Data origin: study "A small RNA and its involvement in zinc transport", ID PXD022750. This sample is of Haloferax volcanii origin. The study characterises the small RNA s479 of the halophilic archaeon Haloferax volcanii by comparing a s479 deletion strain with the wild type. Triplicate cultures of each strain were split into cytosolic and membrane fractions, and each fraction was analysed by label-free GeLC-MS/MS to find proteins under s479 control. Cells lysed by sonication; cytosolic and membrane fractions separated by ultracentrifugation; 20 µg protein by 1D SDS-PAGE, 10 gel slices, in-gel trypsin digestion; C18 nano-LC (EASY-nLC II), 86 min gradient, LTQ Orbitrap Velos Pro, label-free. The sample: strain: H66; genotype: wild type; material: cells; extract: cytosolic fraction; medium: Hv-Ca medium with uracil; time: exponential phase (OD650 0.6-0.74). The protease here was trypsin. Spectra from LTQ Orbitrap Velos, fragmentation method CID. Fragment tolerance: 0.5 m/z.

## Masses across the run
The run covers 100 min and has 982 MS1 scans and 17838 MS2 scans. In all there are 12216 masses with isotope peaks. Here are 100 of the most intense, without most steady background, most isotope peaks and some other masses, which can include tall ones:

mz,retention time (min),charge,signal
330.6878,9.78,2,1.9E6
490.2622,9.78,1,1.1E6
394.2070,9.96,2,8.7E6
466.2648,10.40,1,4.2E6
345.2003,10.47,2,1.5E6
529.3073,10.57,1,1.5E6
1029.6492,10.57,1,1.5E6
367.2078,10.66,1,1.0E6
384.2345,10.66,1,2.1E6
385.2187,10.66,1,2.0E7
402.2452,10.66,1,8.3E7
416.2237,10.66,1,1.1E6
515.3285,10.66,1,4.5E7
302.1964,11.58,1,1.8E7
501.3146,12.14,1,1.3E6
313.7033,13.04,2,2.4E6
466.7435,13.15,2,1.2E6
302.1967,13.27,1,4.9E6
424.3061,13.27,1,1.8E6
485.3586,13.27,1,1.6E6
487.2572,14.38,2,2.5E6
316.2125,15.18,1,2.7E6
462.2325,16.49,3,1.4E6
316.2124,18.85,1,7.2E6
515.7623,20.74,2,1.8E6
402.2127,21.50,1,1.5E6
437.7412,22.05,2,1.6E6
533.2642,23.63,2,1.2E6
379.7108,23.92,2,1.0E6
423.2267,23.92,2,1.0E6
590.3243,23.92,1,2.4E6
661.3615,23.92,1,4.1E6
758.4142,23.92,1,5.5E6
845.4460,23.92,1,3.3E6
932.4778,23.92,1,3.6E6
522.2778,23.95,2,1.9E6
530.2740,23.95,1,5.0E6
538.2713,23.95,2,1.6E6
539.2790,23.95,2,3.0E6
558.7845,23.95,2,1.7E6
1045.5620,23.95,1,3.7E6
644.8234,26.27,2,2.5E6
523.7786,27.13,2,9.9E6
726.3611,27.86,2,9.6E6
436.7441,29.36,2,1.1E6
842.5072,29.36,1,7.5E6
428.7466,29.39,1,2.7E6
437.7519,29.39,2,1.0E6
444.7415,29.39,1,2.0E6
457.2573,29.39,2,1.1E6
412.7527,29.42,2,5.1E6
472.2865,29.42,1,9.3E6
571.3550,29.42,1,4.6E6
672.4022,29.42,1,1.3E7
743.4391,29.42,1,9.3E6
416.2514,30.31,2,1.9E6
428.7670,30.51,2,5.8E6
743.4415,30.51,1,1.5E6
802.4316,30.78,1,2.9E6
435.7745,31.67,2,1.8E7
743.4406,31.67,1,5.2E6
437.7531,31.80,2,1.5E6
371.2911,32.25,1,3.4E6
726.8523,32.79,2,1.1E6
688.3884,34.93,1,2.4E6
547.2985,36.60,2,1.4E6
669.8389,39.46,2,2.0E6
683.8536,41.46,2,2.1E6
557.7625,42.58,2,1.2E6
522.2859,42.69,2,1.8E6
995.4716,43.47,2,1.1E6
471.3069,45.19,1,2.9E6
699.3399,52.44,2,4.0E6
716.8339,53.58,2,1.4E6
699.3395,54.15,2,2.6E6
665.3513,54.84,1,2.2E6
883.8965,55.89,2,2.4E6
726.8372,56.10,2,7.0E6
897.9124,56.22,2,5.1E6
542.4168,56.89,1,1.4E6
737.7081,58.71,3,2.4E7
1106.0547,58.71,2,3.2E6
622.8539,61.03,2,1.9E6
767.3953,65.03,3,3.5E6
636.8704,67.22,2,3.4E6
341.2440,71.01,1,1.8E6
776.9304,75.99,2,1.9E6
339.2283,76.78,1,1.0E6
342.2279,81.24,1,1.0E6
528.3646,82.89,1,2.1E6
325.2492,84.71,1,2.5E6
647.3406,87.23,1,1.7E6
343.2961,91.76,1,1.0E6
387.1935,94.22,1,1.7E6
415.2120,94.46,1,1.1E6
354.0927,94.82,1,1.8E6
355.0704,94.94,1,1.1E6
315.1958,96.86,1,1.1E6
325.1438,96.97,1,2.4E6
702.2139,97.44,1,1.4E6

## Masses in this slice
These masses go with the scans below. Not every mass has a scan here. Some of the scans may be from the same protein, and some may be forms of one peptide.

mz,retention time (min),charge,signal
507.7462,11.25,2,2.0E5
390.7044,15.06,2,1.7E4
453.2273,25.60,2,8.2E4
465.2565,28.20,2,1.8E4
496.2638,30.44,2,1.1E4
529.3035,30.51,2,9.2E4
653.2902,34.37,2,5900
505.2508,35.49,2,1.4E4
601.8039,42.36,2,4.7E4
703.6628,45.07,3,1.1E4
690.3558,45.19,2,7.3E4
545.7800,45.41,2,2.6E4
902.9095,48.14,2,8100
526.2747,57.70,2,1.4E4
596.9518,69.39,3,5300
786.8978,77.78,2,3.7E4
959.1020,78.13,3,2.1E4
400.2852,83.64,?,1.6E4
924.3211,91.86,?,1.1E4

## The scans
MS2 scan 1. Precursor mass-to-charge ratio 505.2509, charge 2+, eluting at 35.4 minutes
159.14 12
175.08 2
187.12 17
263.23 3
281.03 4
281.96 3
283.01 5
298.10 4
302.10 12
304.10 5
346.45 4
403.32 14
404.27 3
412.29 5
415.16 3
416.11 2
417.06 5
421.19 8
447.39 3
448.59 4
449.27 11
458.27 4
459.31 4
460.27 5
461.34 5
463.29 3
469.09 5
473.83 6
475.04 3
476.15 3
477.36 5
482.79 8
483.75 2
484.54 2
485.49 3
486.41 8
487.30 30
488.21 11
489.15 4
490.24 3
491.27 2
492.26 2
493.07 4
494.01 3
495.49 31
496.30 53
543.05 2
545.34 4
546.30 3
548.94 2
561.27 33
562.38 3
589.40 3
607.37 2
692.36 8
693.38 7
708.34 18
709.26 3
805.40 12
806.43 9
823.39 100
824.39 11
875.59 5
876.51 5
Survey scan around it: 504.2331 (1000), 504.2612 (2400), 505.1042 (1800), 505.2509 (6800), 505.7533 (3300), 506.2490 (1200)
Best match: SVDFGTVER (99%)
From: Amino acid racemase (JK351_14490, A0A8T5CQ53)
Ions assigned: y1 at 175.08 | y2 at 304.10 | y3 at 403.32 | y5 at 561.27 | y6 at 708.34 | y7 at 823.39 | b2 at 187.12 | b3 at 302.10 | b4 at 449.27 | b6 at 607.37 | y4-NH3 at 487.30 | y7-H2O at 805.40 | a2 at 159.14 | a4 at 421.19 | parent-H2O^2+ at 496.30 | y3 M+1 at 404.27 | y5 M+1 at 562.38 | y6 M+1 at 709.26 | y7 M+1 at 824.39

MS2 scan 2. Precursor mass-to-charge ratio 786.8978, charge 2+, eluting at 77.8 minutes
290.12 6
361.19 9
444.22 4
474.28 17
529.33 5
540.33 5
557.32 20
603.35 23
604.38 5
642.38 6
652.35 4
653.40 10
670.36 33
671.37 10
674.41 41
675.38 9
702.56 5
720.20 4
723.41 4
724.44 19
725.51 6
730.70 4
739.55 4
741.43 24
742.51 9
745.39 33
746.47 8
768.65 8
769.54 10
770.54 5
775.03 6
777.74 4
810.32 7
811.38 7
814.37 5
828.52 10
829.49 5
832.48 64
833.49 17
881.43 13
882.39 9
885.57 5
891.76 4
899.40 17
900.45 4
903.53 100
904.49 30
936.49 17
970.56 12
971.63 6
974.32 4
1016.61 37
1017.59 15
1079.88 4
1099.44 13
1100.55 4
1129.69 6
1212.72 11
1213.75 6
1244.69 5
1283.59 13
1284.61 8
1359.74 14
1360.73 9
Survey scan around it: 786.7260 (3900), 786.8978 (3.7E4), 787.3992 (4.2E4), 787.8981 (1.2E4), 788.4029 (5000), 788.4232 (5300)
Best match: NVDDLIASAAELADR (99%)
From: Transcriptional regulator GfcR (gfcR, Q8NKQ2)
Ions assigned: y2 at 290.12 | y3 at 361.19 | y4 at 474.28 | y5 at 603.35 | y6 at 674.41 | y7 at 745.39 | y8 at 832.48 | y9 at 903.53 | y10 at 1016.61 | y11 at 1129.69 | y12 at 1244.69 | y13 at 1359.74 | b4 at 444.22 | b5 at 557.32 | b6 at 670.36 | b7 at 741.43 | b8 at 828.52 | b9 at 899.40 | b10 at 970.56 | b11 at 1099.44 | b12 at 1212.72 | b13 at 1283.59 | y8-H2O at 814.37 | y9-H2O at 885.57 | b5-NH3 at 540.33 | b6-H2O at 652.35 | b6-NH3 at 653.40 | b7-H2O at 723.41 | b7-NH3 at 724.44 | b8-NH3 at 811.38 | b9-H2O at 881.43 | a5 at 529.33 | a6 at 642.38 | y5 M+1 at 604.38 | b6 M+1 at 671.37 | y6 M+1 at 675.38 | b7-NH3 M+1 at 725.51 | b7 M+1 at 742.51 | y7 M+1 at 746.47 | b8 M+1 at 829.49 | y8 M+1 at 833.49 | b9-H2O M+1 at 882.39 | b9 M+1 at 900.45 | y9 M+1 at 904.49 | b10 M+1 at 971.63 | y10 M+1 at 1017.59 | b11 M+1 at 1100.55 | b12 M+1 at 1213.75 | b13 M+1 at 1284.61 | y13 M+1 at 1360.73

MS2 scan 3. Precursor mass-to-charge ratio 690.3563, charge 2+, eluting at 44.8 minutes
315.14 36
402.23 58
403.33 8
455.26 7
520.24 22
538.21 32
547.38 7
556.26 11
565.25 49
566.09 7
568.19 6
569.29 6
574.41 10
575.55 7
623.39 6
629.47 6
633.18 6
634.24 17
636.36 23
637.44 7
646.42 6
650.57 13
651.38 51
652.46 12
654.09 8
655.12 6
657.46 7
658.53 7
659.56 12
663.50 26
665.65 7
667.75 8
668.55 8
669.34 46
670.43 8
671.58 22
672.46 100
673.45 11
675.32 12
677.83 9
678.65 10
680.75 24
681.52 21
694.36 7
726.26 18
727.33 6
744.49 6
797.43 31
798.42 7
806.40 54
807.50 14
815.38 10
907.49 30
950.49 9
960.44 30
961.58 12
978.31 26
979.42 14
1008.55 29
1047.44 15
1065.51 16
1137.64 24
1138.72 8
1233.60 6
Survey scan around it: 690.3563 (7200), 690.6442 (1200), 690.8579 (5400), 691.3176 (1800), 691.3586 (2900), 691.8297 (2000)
Best match: ELETTLGAYSPAK (99%)
From: Transcriptional regulator GfcR (gfcR, Q8NKQ2)
Ions assigned: y3 at 315.14 | y4 at 402.23 | y5 at 565.25 | y6 at 636.36 | y8 at 806.40 | y9 at 907.49 | y10 at 1008.55 | y11 at 1137.64 | b5 at 574.41 | b7 at 744.49 | b8 at 815.38 | b10 at 1065.51 | y5-H2O at 547.38 | y7-H2O at 675.32 | b4-H2O at 455.26 | b5-H2O at 556.26 | b6-H2O at 669.34 | b8-H2O at 797.43 | b9-H2O at 960.44 | b10-H2O at 1047.44 | a9 at 950.49 | y4 M+1 at 403.33 | y5 M+1 at 566.09 | y6 M+1 at 637.44 | b6-H2O M+1 at 670.43 | y8 M+1 at 807.50 | b9-H2O M+1 at 961.58 | y11 M+1 at 1138.72

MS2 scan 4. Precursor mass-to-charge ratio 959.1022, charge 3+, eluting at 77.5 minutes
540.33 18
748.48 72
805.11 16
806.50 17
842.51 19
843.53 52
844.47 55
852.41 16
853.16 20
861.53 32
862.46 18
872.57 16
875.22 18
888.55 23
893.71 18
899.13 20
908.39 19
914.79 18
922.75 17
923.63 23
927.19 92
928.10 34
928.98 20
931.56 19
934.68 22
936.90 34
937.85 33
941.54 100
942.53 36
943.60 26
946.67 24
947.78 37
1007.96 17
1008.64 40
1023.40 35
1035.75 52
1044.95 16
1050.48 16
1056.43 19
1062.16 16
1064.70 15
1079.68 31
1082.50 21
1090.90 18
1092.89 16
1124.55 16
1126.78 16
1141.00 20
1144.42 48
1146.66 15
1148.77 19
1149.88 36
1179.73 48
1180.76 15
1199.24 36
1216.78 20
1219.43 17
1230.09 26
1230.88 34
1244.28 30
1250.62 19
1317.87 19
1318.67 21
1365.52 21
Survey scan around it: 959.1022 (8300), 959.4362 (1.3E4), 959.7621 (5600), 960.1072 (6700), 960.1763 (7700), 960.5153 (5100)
Best match: DEAYVDIEM[Oxidation]ANWEDVAM[Oxidation]LPVYNQK (90%)
From: ABC transporter substrate-binding protein (JK351_06255, A0A8T5C1Z5)
Ions assigned: y6 at 748.48 | y7 at 861.53 | y8 at 1008.64 | y9 at 1079.68 | y9^2+ at 540.33 | y13^2+ at 805.11 | y17^2+ at 1035.75 | y19^2+ at 1149.88 | y20^2+ at 1199.24 | b7 at 806.50 | b9 at 1082.50 | b15^2+ at 899.13 | b16^2+ at 934.68 | b17^2+ at 1007.96 | b18^2+ at 1064.70 | b21^2+ at 1244.28 | b23^2+ at 1365.52 | y7-H2O at 843.53 | b11-NH3 at 1250.62 | y7 M+1 at 862.46

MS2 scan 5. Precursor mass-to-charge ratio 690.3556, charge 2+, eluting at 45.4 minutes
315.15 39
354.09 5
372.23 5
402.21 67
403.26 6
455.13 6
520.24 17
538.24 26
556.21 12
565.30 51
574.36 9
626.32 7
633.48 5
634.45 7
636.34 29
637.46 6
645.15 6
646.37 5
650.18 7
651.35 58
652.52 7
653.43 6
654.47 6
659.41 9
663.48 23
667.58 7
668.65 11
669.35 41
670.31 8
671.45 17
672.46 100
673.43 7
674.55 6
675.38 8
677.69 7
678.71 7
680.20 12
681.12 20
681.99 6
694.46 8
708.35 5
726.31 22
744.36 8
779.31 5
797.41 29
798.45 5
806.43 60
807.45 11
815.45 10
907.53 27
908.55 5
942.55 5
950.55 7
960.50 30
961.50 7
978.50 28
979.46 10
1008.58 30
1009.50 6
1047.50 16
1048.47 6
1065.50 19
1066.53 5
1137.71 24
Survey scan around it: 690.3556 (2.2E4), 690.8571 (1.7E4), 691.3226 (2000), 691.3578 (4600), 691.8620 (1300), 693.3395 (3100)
The same precursor as scan 3. The peaks in common include scan 3's y3, y4, y5, y6, y8, y9, y10 and y11.
Best match: ELETTLGAYSPAK (99%)
From: Transcriptional regulator GfcR (gfcR, Q8NKQ2)
Ions assigned: y3 at 315.15 | y4 at 402.21 | y5 at 565.30 | y6 at 636.34 | y8 at 806.43 | y9 at 907.53 | y10 at 1008.58 | y11 at 1137.71 | b3 at 372.23 | b5 at 574.36 | b7 at 744.36 | b8 at 815.45 | b9 at 978.50 | b10 at 1065.50 | y7-H2O at 675.38 | b3-H2O at 354.09 | b4-H2O at 455.13 | b5-H2O at 556.21 | b6-H2O at 669.35 | b7-H2O at 726.31 | b8-H2O at 797.41 | b9-H2O at 960.50 | b10-H2O at 1047.50 | a9 at 950.55 | y4 M+1 at 403.26 | y6 M+1 at 637.46 | b6-H2O M+1 at 670.31 | b8-H2O M+1 at 798.45 | y8 M+1 at 807.45 | y9 M+1 at 908.55 | b9-H2O M+1 at 961.50 | b9 M+1 at 979.46 | y10 M+1 at 1009.50 | b10-H2O M+1 at 1048.47 | b10 M+1 at 1066.53

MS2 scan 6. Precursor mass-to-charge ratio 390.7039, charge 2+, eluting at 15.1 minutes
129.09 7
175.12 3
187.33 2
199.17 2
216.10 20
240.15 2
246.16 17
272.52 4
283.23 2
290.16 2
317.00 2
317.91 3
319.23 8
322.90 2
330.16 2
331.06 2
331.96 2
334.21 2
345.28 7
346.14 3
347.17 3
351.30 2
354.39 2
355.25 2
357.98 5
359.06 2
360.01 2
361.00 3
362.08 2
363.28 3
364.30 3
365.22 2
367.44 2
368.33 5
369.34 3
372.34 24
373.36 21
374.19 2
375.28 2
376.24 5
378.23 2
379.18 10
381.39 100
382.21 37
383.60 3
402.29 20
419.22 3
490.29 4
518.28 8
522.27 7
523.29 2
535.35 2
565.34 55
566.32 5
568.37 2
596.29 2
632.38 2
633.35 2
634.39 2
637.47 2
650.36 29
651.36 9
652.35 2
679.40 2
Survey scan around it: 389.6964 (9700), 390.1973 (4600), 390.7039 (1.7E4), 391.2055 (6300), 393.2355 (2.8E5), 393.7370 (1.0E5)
Best match: TNYGVAR (99%)
From: L-lactate dehydrogenase (JK351_05490, A0A8T5CVU0)
Ions assigned: y1 at 175.12 | y2 at 246.16 | y3 at 345.28 | y4 at 402.29 | y5 at 565.34 | b2 at 216.10 | b3 at 379.18 | b5 at 535.35 | b4-NH3 at 419.22 | b5-NH3 at 518.28 | parent-H2O^2+ at 381.39 | y5 M+1 at 566.32

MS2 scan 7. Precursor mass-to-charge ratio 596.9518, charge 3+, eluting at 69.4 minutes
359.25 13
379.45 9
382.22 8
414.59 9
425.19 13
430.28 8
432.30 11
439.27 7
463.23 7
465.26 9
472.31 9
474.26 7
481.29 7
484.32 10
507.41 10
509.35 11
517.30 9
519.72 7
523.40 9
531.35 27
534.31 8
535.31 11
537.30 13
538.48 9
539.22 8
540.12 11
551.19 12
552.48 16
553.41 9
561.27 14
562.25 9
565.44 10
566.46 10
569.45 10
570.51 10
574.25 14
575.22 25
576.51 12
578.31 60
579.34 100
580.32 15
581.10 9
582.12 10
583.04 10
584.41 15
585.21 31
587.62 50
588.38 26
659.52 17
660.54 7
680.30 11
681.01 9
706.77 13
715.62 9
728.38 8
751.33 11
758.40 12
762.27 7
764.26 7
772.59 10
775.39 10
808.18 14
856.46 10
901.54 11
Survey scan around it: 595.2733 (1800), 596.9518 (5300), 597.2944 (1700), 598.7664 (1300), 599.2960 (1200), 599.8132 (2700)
Best match: DVHEFDLSADETAALR (99%)
From: L-lactate dehydrogenase (JK351_05490, A0A8T5CVU0)
Ions assigned: y3 at 359.25 | y4 at 430.28 | y5 at 531.35 | y7 at 775.39 | b4 at 481.29 | b7 at 856.46 | b8^2+ at 472.31 | b10^2+ at 565.44 | b12^2+ at 680.30 | b14^2+ at 751.33 | b15^2+ at 808.18

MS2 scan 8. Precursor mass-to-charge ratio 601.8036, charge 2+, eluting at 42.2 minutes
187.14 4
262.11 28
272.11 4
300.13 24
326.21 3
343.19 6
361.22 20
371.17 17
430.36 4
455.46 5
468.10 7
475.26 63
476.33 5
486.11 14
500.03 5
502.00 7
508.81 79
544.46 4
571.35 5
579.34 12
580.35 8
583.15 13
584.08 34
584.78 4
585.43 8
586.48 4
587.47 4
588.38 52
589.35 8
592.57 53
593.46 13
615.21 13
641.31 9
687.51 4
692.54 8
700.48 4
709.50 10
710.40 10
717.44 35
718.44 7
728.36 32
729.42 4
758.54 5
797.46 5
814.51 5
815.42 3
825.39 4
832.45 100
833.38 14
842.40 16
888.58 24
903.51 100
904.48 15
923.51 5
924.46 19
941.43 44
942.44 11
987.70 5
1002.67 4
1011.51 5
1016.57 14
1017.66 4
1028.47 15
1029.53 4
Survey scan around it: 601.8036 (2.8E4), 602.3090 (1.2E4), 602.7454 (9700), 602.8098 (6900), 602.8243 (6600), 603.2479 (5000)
Best match: GEIADELNVSR (99%)
From: Transcriptional regulator GfcR (gfcR, Q8NKQ2)
Ions assigned: y2 at 262.11 | y3 at 361.22 | y4 at 475.26 | y5 at 588.38 | y6 at 717.44 | y7 at 832.45 | y8 at 903.51 | y9 at 1016.57 | y9^2+ at 508.81 | b2 at 187.14 | b3 at 300.13 | b4 at 371.17 | b5 at 486.11 | b6 at 615.21 | b7 at 728.36 | b8 at 842.40 | b9 at 941.43 | b10 at 1028.47 | y5-NH3 at 571.35 | b7-H2O at 710.40 | b8-NH3 at 825.39 | b9-H2O at 923.51 | b9-NH3 at 924.46 | b10-NH3 at 1011.51 | a3 at 272.11 | parent-H2O^2+ at 592.57 | y4 M+1 at 476.33 | y5 M+1 at 589.35 | y6 M+1 at 718.44 | b7 M+1 at 729.42 | y7 M+1 at 833.38 | y8 M+1 at 904.48 | b9 M+1 at 942.44 | y9 M+1 at 1017.66 | b10 M+1 at 1029.53

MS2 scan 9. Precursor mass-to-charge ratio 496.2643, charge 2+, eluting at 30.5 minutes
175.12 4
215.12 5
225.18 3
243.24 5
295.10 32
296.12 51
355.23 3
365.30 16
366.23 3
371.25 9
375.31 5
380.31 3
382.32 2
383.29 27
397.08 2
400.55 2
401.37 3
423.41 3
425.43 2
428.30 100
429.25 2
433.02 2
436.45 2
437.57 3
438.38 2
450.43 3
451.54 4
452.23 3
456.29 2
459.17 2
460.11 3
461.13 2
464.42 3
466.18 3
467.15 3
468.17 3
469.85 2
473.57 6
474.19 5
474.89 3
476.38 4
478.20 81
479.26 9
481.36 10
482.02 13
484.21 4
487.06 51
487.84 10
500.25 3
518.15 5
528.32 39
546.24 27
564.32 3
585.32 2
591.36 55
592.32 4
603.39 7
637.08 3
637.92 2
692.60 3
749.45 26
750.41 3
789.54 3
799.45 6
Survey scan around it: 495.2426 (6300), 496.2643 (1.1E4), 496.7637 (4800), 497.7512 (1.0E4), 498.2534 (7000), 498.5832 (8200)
Best match: EIGTYGPVR (99%)
From: ABC transporter substrate-binding protein (JK351_06255, A0A8T5C1Z5)
Ions assigned: y1 at 175.12 | y3 at 371.25 | y4 at 428.30 | y5 at 591.36 | y5^2+ at 296.12 | y7 at 749.45 | b2 at 243.24 | b4 at 401.37 | b5 at 564.32 | b2-H2O at 225.18 | b4-H2O at 383.29 | b5-H2O at 546.24 | b6-H2O at 603.39 | b8-H2O at 799.45 | a2 at 215.12 | parent-H2O^2+ at 487.06 | y4 M+1 at 429.25 | y5 M+1 at 592.32 | y7 M+1 at 750.41

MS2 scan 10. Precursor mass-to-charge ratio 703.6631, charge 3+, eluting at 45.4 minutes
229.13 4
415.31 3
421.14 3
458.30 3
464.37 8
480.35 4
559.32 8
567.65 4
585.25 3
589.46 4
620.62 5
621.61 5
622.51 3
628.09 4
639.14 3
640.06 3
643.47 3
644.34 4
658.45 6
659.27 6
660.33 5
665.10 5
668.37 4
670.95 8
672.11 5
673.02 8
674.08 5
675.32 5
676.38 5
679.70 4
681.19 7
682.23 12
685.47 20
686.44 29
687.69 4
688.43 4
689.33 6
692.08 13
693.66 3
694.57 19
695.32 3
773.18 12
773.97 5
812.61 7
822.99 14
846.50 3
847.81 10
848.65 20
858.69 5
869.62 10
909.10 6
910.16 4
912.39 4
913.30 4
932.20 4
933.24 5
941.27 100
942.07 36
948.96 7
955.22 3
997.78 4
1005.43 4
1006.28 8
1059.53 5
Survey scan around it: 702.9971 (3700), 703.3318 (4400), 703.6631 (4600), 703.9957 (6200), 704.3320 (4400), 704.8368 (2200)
Best match: VEGEAM[Oxidation]DLNHGAYFTSPVR (99%)
From: L-lactate dehydrogenase (JK351_05490, A0A8T5CVU0)
Ions assigned: y4 at 458.30 | y5 at 559.32 | y7 at 869.62 | y14^2+ at 812.61 | y15^2+ at 847.81 | y16^2+ at 912.39 | y17^2+ at 941.27 | y18^2+ at 1005.43 | y18^3+ at 670.95 | b2 at 229.13 | b4 at 415.31 | b11^2+ at 585.25

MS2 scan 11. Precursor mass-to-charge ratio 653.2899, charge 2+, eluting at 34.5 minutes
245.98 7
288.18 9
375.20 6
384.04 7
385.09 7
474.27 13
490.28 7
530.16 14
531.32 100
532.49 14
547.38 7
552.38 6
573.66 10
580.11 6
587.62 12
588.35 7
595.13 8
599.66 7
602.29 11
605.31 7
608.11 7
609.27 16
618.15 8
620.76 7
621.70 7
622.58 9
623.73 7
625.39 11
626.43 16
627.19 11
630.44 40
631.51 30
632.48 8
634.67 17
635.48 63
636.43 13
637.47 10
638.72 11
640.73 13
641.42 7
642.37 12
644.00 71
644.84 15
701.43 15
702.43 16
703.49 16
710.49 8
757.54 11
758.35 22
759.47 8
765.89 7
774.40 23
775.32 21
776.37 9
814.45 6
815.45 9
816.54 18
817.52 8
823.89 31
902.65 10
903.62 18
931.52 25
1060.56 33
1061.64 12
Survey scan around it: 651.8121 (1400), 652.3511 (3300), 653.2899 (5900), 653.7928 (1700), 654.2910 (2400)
Best match: MNEDDAVGGELR (99%)
From: Amino acid racemase (JK351_14490, A0A8T5CQ53)
Ions assigned: y2 at 288.18 | y4 at 474.27 | y5 at 531.32 | y6 at 630.44 | y7 at 701.43 | y8 at 816.54 | y9 at 931.52 | y10 at 1060.56 | b3 at 375.20 | b4 at 490.28 | b5 at 605.31 | b7-NH3 at 758.35 | b8-H2O at 814.45 | parent-H2O^2+ at 644.00 | y5 M+1 at 532.49 | b7-NH3 M+1 at 759.47 | y8 M+1 at 817.52 | y10 M+1 at 1061.64

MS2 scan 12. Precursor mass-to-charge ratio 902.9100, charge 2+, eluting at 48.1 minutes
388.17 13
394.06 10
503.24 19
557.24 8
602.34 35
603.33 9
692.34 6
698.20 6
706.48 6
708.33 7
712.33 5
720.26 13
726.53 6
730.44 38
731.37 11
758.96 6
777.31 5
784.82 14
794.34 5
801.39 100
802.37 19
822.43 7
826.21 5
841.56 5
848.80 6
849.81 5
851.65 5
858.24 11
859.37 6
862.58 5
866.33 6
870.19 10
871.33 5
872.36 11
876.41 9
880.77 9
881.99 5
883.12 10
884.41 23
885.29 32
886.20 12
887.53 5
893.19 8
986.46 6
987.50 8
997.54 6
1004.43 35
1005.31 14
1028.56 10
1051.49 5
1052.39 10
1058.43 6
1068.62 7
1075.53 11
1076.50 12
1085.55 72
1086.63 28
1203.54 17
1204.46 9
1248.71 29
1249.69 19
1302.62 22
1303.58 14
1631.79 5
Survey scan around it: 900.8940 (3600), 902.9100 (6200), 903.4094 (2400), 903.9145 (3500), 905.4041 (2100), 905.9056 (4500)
Best match: YDDYYGQVAQVDNVR (99%)
From: ABC transporter substrate-binding protein (JK351_06255, A0A8T5C1Z5)
Ions assigned: y3 at 388.17 | y4 at 503.24 | y5 at 602.34 | y6 at 730.44 | y7 at 801.39 | y9 at 1028.56 | y10 at 1085.55 | y11 at 1248.71 | y12^2+ at 706.48 | b3 at 394.06 | b4 at 557.24 | b5 at 720.26 | b6 at 777.31 | b8 at 1004.43 | b9 at 1075.53 | b10 at 1203.54 | b11 at 1302.62 | y6-H2O at 712.33 | y10-NH3 at 1068.62 | b8-H2O at 986.46 | b9-NH3 at 1058.43 | a5 at 692.34 | y5 M+1 at 603.33 | y6 M+1 at 731.37 | y7 M+1 at 802.37 | b8 M+1 at 1005.31 | y10 M+1 at 1086.63 | b10 M+1 at 1204.46 | y11 M+1 at 1249.69 | b11 M+1 at 1303.58

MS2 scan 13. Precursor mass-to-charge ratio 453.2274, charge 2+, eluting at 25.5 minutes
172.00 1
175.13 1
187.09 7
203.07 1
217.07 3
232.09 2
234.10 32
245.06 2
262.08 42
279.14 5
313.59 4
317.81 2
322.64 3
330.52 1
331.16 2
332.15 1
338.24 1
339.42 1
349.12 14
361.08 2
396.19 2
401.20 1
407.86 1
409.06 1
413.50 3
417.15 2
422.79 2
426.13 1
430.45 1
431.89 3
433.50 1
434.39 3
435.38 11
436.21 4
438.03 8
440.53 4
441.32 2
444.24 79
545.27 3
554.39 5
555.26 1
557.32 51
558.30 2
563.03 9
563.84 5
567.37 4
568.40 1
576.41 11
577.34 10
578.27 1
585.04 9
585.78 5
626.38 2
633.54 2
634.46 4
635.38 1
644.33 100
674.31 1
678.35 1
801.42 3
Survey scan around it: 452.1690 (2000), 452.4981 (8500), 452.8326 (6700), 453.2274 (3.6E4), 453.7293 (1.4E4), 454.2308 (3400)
Best match: NFSPVEGR (99%)
From: Transcriptional regulator GfcR (gfcR, Q8NKQ2)
Ions assigned: y2 at 232.09 | y5 at 557.32 | y5^2+ at 279.14 | y6 at 644.33 | y6^2+ at 322.64 | y7^2+ at 396.19 | b2 at 262.08 | b3 at 349.12 | b5 at 545.27 | y6-H2O at 626.38 | b2-NH3 at 245.06 | b3-H2O at 331.16 | a2 at 234.10 | parent-H2O^2+ at 444.24 | y5 M+1 at 558.30

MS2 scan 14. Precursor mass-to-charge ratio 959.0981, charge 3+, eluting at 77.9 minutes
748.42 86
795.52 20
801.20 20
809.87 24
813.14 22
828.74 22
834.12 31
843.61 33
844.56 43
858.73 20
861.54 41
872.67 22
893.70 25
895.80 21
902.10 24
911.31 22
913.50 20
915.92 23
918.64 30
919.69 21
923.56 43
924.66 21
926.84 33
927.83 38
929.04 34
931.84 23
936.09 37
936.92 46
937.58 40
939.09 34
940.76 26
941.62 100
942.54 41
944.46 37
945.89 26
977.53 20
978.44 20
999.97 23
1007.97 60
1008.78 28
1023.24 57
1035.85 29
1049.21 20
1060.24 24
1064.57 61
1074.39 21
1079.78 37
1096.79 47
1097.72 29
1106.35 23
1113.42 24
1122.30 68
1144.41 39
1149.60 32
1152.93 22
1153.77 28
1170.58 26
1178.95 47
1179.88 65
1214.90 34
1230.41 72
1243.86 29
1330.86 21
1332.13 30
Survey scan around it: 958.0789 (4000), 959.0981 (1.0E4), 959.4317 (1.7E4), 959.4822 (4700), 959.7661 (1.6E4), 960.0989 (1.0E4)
Same precursor as scan 4 and at about the same time. Recurring here: that scan's b17^2+, y6, y7, y9, y17^2+ and y19^2+.
Best match: DEAYVDIEM[Oxidation]ANWEDVAM[Oxidation]LPVYNQK (90%)
From: ABC transporter substrate-binding protein (JK351_06255, A0A8T5C1Z5)
Ions assigned: y6 at 748.42 | y7 at 861.54 | y9 at 1079.78 | y10 at 1178.95 | y17^2+ at 1035.85 | y19^2+ at 1149.60 | b17^2+ at 1007.97 | b19^2+ at 1113.42 | y7-H2O at 843.61 | b18^2+ or b9-H2O at 1064.57 | b10 or b20-H2O^2+ at 1153.77

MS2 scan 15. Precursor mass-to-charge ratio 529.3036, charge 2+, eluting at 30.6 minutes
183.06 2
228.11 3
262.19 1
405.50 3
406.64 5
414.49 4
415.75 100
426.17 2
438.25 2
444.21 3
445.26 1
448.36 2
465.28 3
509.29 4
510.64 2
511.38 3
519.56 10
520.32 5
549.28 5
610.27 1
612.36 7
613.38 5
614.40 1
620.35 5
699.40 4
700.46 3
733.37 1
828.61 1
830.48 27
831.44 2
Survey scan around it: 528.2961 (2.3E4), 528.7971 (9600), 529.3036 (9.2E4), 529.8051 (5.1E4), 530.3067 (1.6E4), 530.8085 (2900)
Best match: AGVPLATSVSR (99%)
From: Transcriptional regulator GfcR (gfcR, Q8NKQ2)
Ions assigned: y2 at 262.19 | y4 at 448.36 | y5 at 549.28 | y6 at 620.35 | y8 at 830.48 | y8^2+ at 415.75 | y9^2+ at 465.28 | b3 at 228.11 | b5 at 438.25 | b6 at 509.29 | y8 M+1 at 831.44

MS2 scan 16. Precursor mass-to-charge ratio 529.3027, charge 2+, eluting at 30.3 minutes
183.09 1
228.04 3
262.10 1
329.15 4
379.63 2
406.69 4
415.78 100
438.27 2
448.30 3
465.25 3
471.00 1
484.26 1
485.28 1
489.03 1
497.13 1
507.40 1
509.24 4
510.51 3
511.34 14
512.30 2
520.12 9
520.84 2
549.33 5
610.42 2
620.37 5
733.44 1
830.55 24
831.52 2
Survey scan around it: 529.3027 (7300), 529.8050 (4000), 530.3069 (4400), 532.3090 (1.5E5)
The same precursor as scan 15 and at about the same time. Recurring here: scan 15's b5, b6, y4, y5, y6, y8, y8^2+ and y9^2+.
Best match: AGVPLATSVSR (99%)
From: Transcriptional regulator GfcR (gfcR, Q8NKQ2)
Ions assigned: y4 at 448.30 | y5 at 549.33 | y6 at 620.37 | y8 at 830.55 | y8^2+ at 415.78 | y9^2+ at 465.25 | b3 at 228.04 | b5 at 438.27 | b6 at 509.24 | b7 at 610.42 | y8-H2O^2+ at 406.69 | parent-H2O^2+ at 520.12 | y8 M+1 at 831.52

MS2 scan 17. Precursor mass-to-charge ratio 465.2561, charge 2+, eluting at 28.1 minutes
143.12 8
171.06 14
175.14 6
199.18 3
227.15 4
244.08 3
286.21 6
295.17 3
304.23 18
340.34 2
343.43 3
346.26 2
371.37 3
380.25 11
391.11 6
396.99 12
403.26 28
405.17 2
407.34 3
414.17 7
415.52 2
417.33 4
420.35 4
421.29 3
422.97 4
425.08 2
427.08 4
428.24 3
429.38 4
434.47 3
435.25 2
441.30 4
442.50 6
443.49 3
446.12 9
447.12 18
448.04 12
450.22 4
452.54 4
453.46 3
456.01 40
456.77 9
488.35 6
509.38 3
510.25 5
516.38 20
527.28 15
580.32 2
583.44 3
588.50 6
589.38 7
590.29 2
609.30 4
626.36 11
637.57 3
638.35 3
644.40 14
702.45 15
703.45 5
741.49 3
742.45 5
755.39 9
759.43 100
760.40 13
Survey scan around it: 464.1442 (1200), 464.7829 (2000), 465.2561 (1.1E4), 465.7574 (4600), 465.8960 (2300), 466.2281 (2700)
Best match: AVDQLVER (99%)
From: Amino acid racemase (JK351_14490, A0A8T5CQ53)
Ions assigned: y1 at 175.14 | y2 at 304.23 | y3 at 403.26 | y4 at 516.38 | y5 at 644.40 | y6 at 759.43 | y6^2+ at 380.25 | b2 at 171.06 | b4 at 414.17 | b5 at 527.28 | b6 at 626.36 | b7 at 755.39 | y6-H2O at 741.49 | b5-H2O at 509.38 | b5-NH3 at 510.25 | b6-NH3 at 609.30 | a2 at 143.12 | parent-H2O^2+ at 456.01 | y6 M+1 at 760.40

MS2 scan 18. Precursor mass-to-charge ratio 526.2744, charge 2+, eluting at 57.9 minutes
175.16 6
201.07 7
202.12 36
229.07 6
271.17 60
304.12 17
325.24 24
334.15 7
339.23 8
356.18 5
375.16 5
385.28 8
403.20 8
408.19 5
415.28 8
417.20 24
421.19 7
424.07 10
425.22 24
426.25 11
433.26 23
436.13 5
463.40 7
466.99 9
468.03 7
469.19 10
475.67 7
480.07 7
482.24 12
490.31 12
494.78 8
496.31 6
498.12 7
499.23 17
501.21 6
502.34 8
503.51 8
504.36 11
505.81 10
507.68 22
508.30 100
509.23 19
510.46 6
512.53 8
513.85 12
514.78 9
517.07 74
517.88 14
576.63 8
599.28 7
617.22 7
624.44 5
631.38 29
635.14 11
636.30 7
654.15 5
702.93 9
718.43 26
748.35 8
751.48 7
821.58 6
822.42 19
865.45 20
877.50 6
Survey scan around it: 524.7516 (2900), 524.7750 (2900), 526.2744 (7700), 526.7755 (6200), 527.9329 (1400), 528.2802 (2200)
Best match: ADFSTLLER (99%)
From: ABC transporter substrate-binding protein (JK351_06255, A0A8T5C1Z5)
Ions assigned: y1 at 175.16 | y2 at 304.12 | y3 at 417.20 | y5 at 631.38 | y6 at 718.43 | y7 at 865.45 | y7^2+ at 433.26 | b3 at 334.15 | b4 at 421.19 | b6 at 635.14 | b7 at 748.35 | b8 at 877.50 | b4-H2O at 403.20 | b6-H2O at 617.22 | parent-H2O^2+ at 517.07

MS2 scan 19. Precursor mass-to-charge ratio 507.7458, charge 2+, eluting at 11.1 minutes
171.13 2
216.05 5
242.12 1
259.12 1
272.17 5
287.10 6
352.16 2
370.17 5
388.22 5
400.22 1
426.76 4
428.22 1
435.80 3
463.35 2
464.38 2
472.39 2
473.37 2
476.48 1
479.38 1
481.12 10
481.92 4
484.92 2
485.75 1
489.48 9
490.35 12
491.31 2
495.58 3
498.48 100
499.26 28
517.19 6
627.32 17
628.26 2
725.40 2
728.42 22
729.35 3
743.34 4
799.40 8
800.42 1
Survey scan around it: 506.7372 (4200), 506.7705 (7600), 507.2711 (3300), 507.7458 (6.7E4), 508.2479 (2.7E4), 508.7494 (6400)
Best match: SGAATEPEPR (99%)
From: Transcriptional regulator GfcR (gfcR, Q8NKQ2)
Ions assigned: y2 at 272.17 | y5 at 627.32 | y6 at 728.42 | y7 at 799.40 | y8^2+ at 435.80 | y9^2+ at 464.38 | b3 at 216.05 | b4 at 287.10 | b5 at 388.22 | b6 at 517.19 | b8 at 743.34 | y4-NH3 at 481.12 | y8-H2O^2+ at 426.76 | b5-H2O at 370.17 | parent-H2O^2+ at 498.48 | y4-NH3 M+1 at 481.92 | y5 M+1 at 628.26 | y6 M+1 at 729.35 | y7 M+1 at 800.42

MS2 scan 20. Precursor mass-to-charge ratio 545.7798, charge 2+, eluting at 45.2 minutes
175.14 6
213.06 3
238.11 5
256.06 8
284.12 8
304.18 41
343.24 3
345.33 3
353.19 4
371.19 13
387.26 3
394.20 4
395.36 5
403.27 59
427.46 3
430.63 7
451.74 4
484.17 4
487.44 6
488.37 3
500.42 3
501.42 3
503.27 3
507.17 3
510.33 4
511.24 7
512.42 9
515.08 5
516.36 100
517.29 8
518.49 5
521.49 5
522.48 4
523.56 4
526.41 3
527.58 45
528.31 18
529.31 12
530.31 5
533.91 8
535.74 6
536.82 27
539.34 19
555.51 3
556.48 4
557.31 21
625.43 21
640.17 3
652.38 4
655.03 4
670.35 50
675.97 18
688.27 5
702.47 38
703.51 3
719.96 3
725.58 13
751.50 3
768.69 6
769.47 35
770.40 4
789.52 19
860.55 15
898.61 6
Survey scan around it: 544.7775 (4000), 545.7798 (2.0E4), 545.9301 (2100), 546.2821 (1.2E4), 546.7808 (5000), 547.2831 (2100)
Best match: ETASWLVER (99%)
From: Transcriptional regulator GfcR (gfcR, Q8NKQ2)
Ions assigned: y1 at 175.14 | y2 at 304.18 | y3 at 403.27 | y4 at 516.36 | y5 at 702.47 | y6 at 789.52 | y7 at 860.55 | b2-H2O at 213.06 | b3-H2O at 284.12 | b4-H2O at 371.19 | b5-H2O at 557.31 | b6-H2O at 670.35 | b7-H2O at 769.47 | parent-H2O^2+ at 536.82 | y4 M+1 at 517.29 | y5 M+1 at 703.51 | b7-H2O M+1 at 770.40

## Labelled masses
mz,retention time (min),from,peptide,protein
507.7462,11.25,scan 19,SGAATEPEPR,gfcR
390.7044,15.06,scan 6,TNYGVAR,L-lactate dehydrogenase (A0A8T5CVU0)
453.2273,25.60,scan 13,NFSPVEGR,gfcR
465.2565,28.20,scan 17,AVDQLVER,Amino acid racemase (A0A8T5CQ53)
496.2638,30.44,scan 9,EIGTYGPVR,ABC transporter substrate-binding protein (A0A8T5C1Z5)
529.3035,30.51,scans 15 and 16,AGVPLATSVSR,gfcR
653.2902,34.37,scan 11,MNEDDAVGGELR,Amino acid racemase (A0A8T5CQ53)
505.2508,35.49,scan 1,SVDFGTVER,Amino acid racemase (A0A8T5CQ53)
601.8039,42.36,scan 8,GEIADELNVSR,gfcR
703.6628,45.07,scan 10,VEGEAM[Oxidation]DLNHGAYFTSPVR,L-lactate dehydrogenase (A0A8T5CVU0)
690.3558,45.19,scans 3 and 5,ELETTLGAYSPAK,gfcR
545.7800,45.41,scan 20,ETASWLVER,gfcR
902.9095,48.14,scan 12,YDDYYGQVAQVDNVR,ABC transporter substrate-binding protein (A0A8T5C1Z5)
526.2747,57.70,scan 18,ADFSTLLER,ABC transporter substrate-binding protein (A0A8T5C1Z5)
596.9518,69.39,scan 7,DVHEFDLSADETAALR,L-lactate dehydrogenase (A0A8T5CVU0)
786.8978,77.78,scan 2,NVDDLIASAAELADR,gfcR
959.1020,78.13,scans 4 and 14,DEAYVDIEM[Oxidation]ANWEDVAM[Oxidation]LPVYNQK,ABC transporter substrate-binding protein (A0A8T5C1Z5)
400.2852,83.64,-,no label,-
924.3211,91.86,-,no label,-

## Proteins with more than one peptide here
- Scans 1, 11 and 17: 3 peptides of Amino acid racemase (JK351_14490, A0A8T5CQ53). These scans cover residues 1-12, 52-60 and 190-197 of its 245 residues.
- Scans 2, 3, 5, 8, 13, 15, 16, 19 and 20: 7 peptides of Transcriptional regulator GfcR (gfcR, Q8NKQ2). These scans cover residues 3-17, 22-51, 101-124 and 142-149 of its 210 residues.
- Scans 4, 9, 12, 14 and 18: 4 peptides of ABC transporter substrate-binding protein (JK351_06255, A0A8T5C1Z5). These scans cover residues 265-279, 324-332, 472-480 and 558-581 of its 612 residues.
- Scans 6, 7 and 10: 3 peptides of L-lactate dehydrogenase (JK351_05490, A0A8T5CVU0). These scans cover residues 46-64, 236-242 and 289-304 of its 320 residues.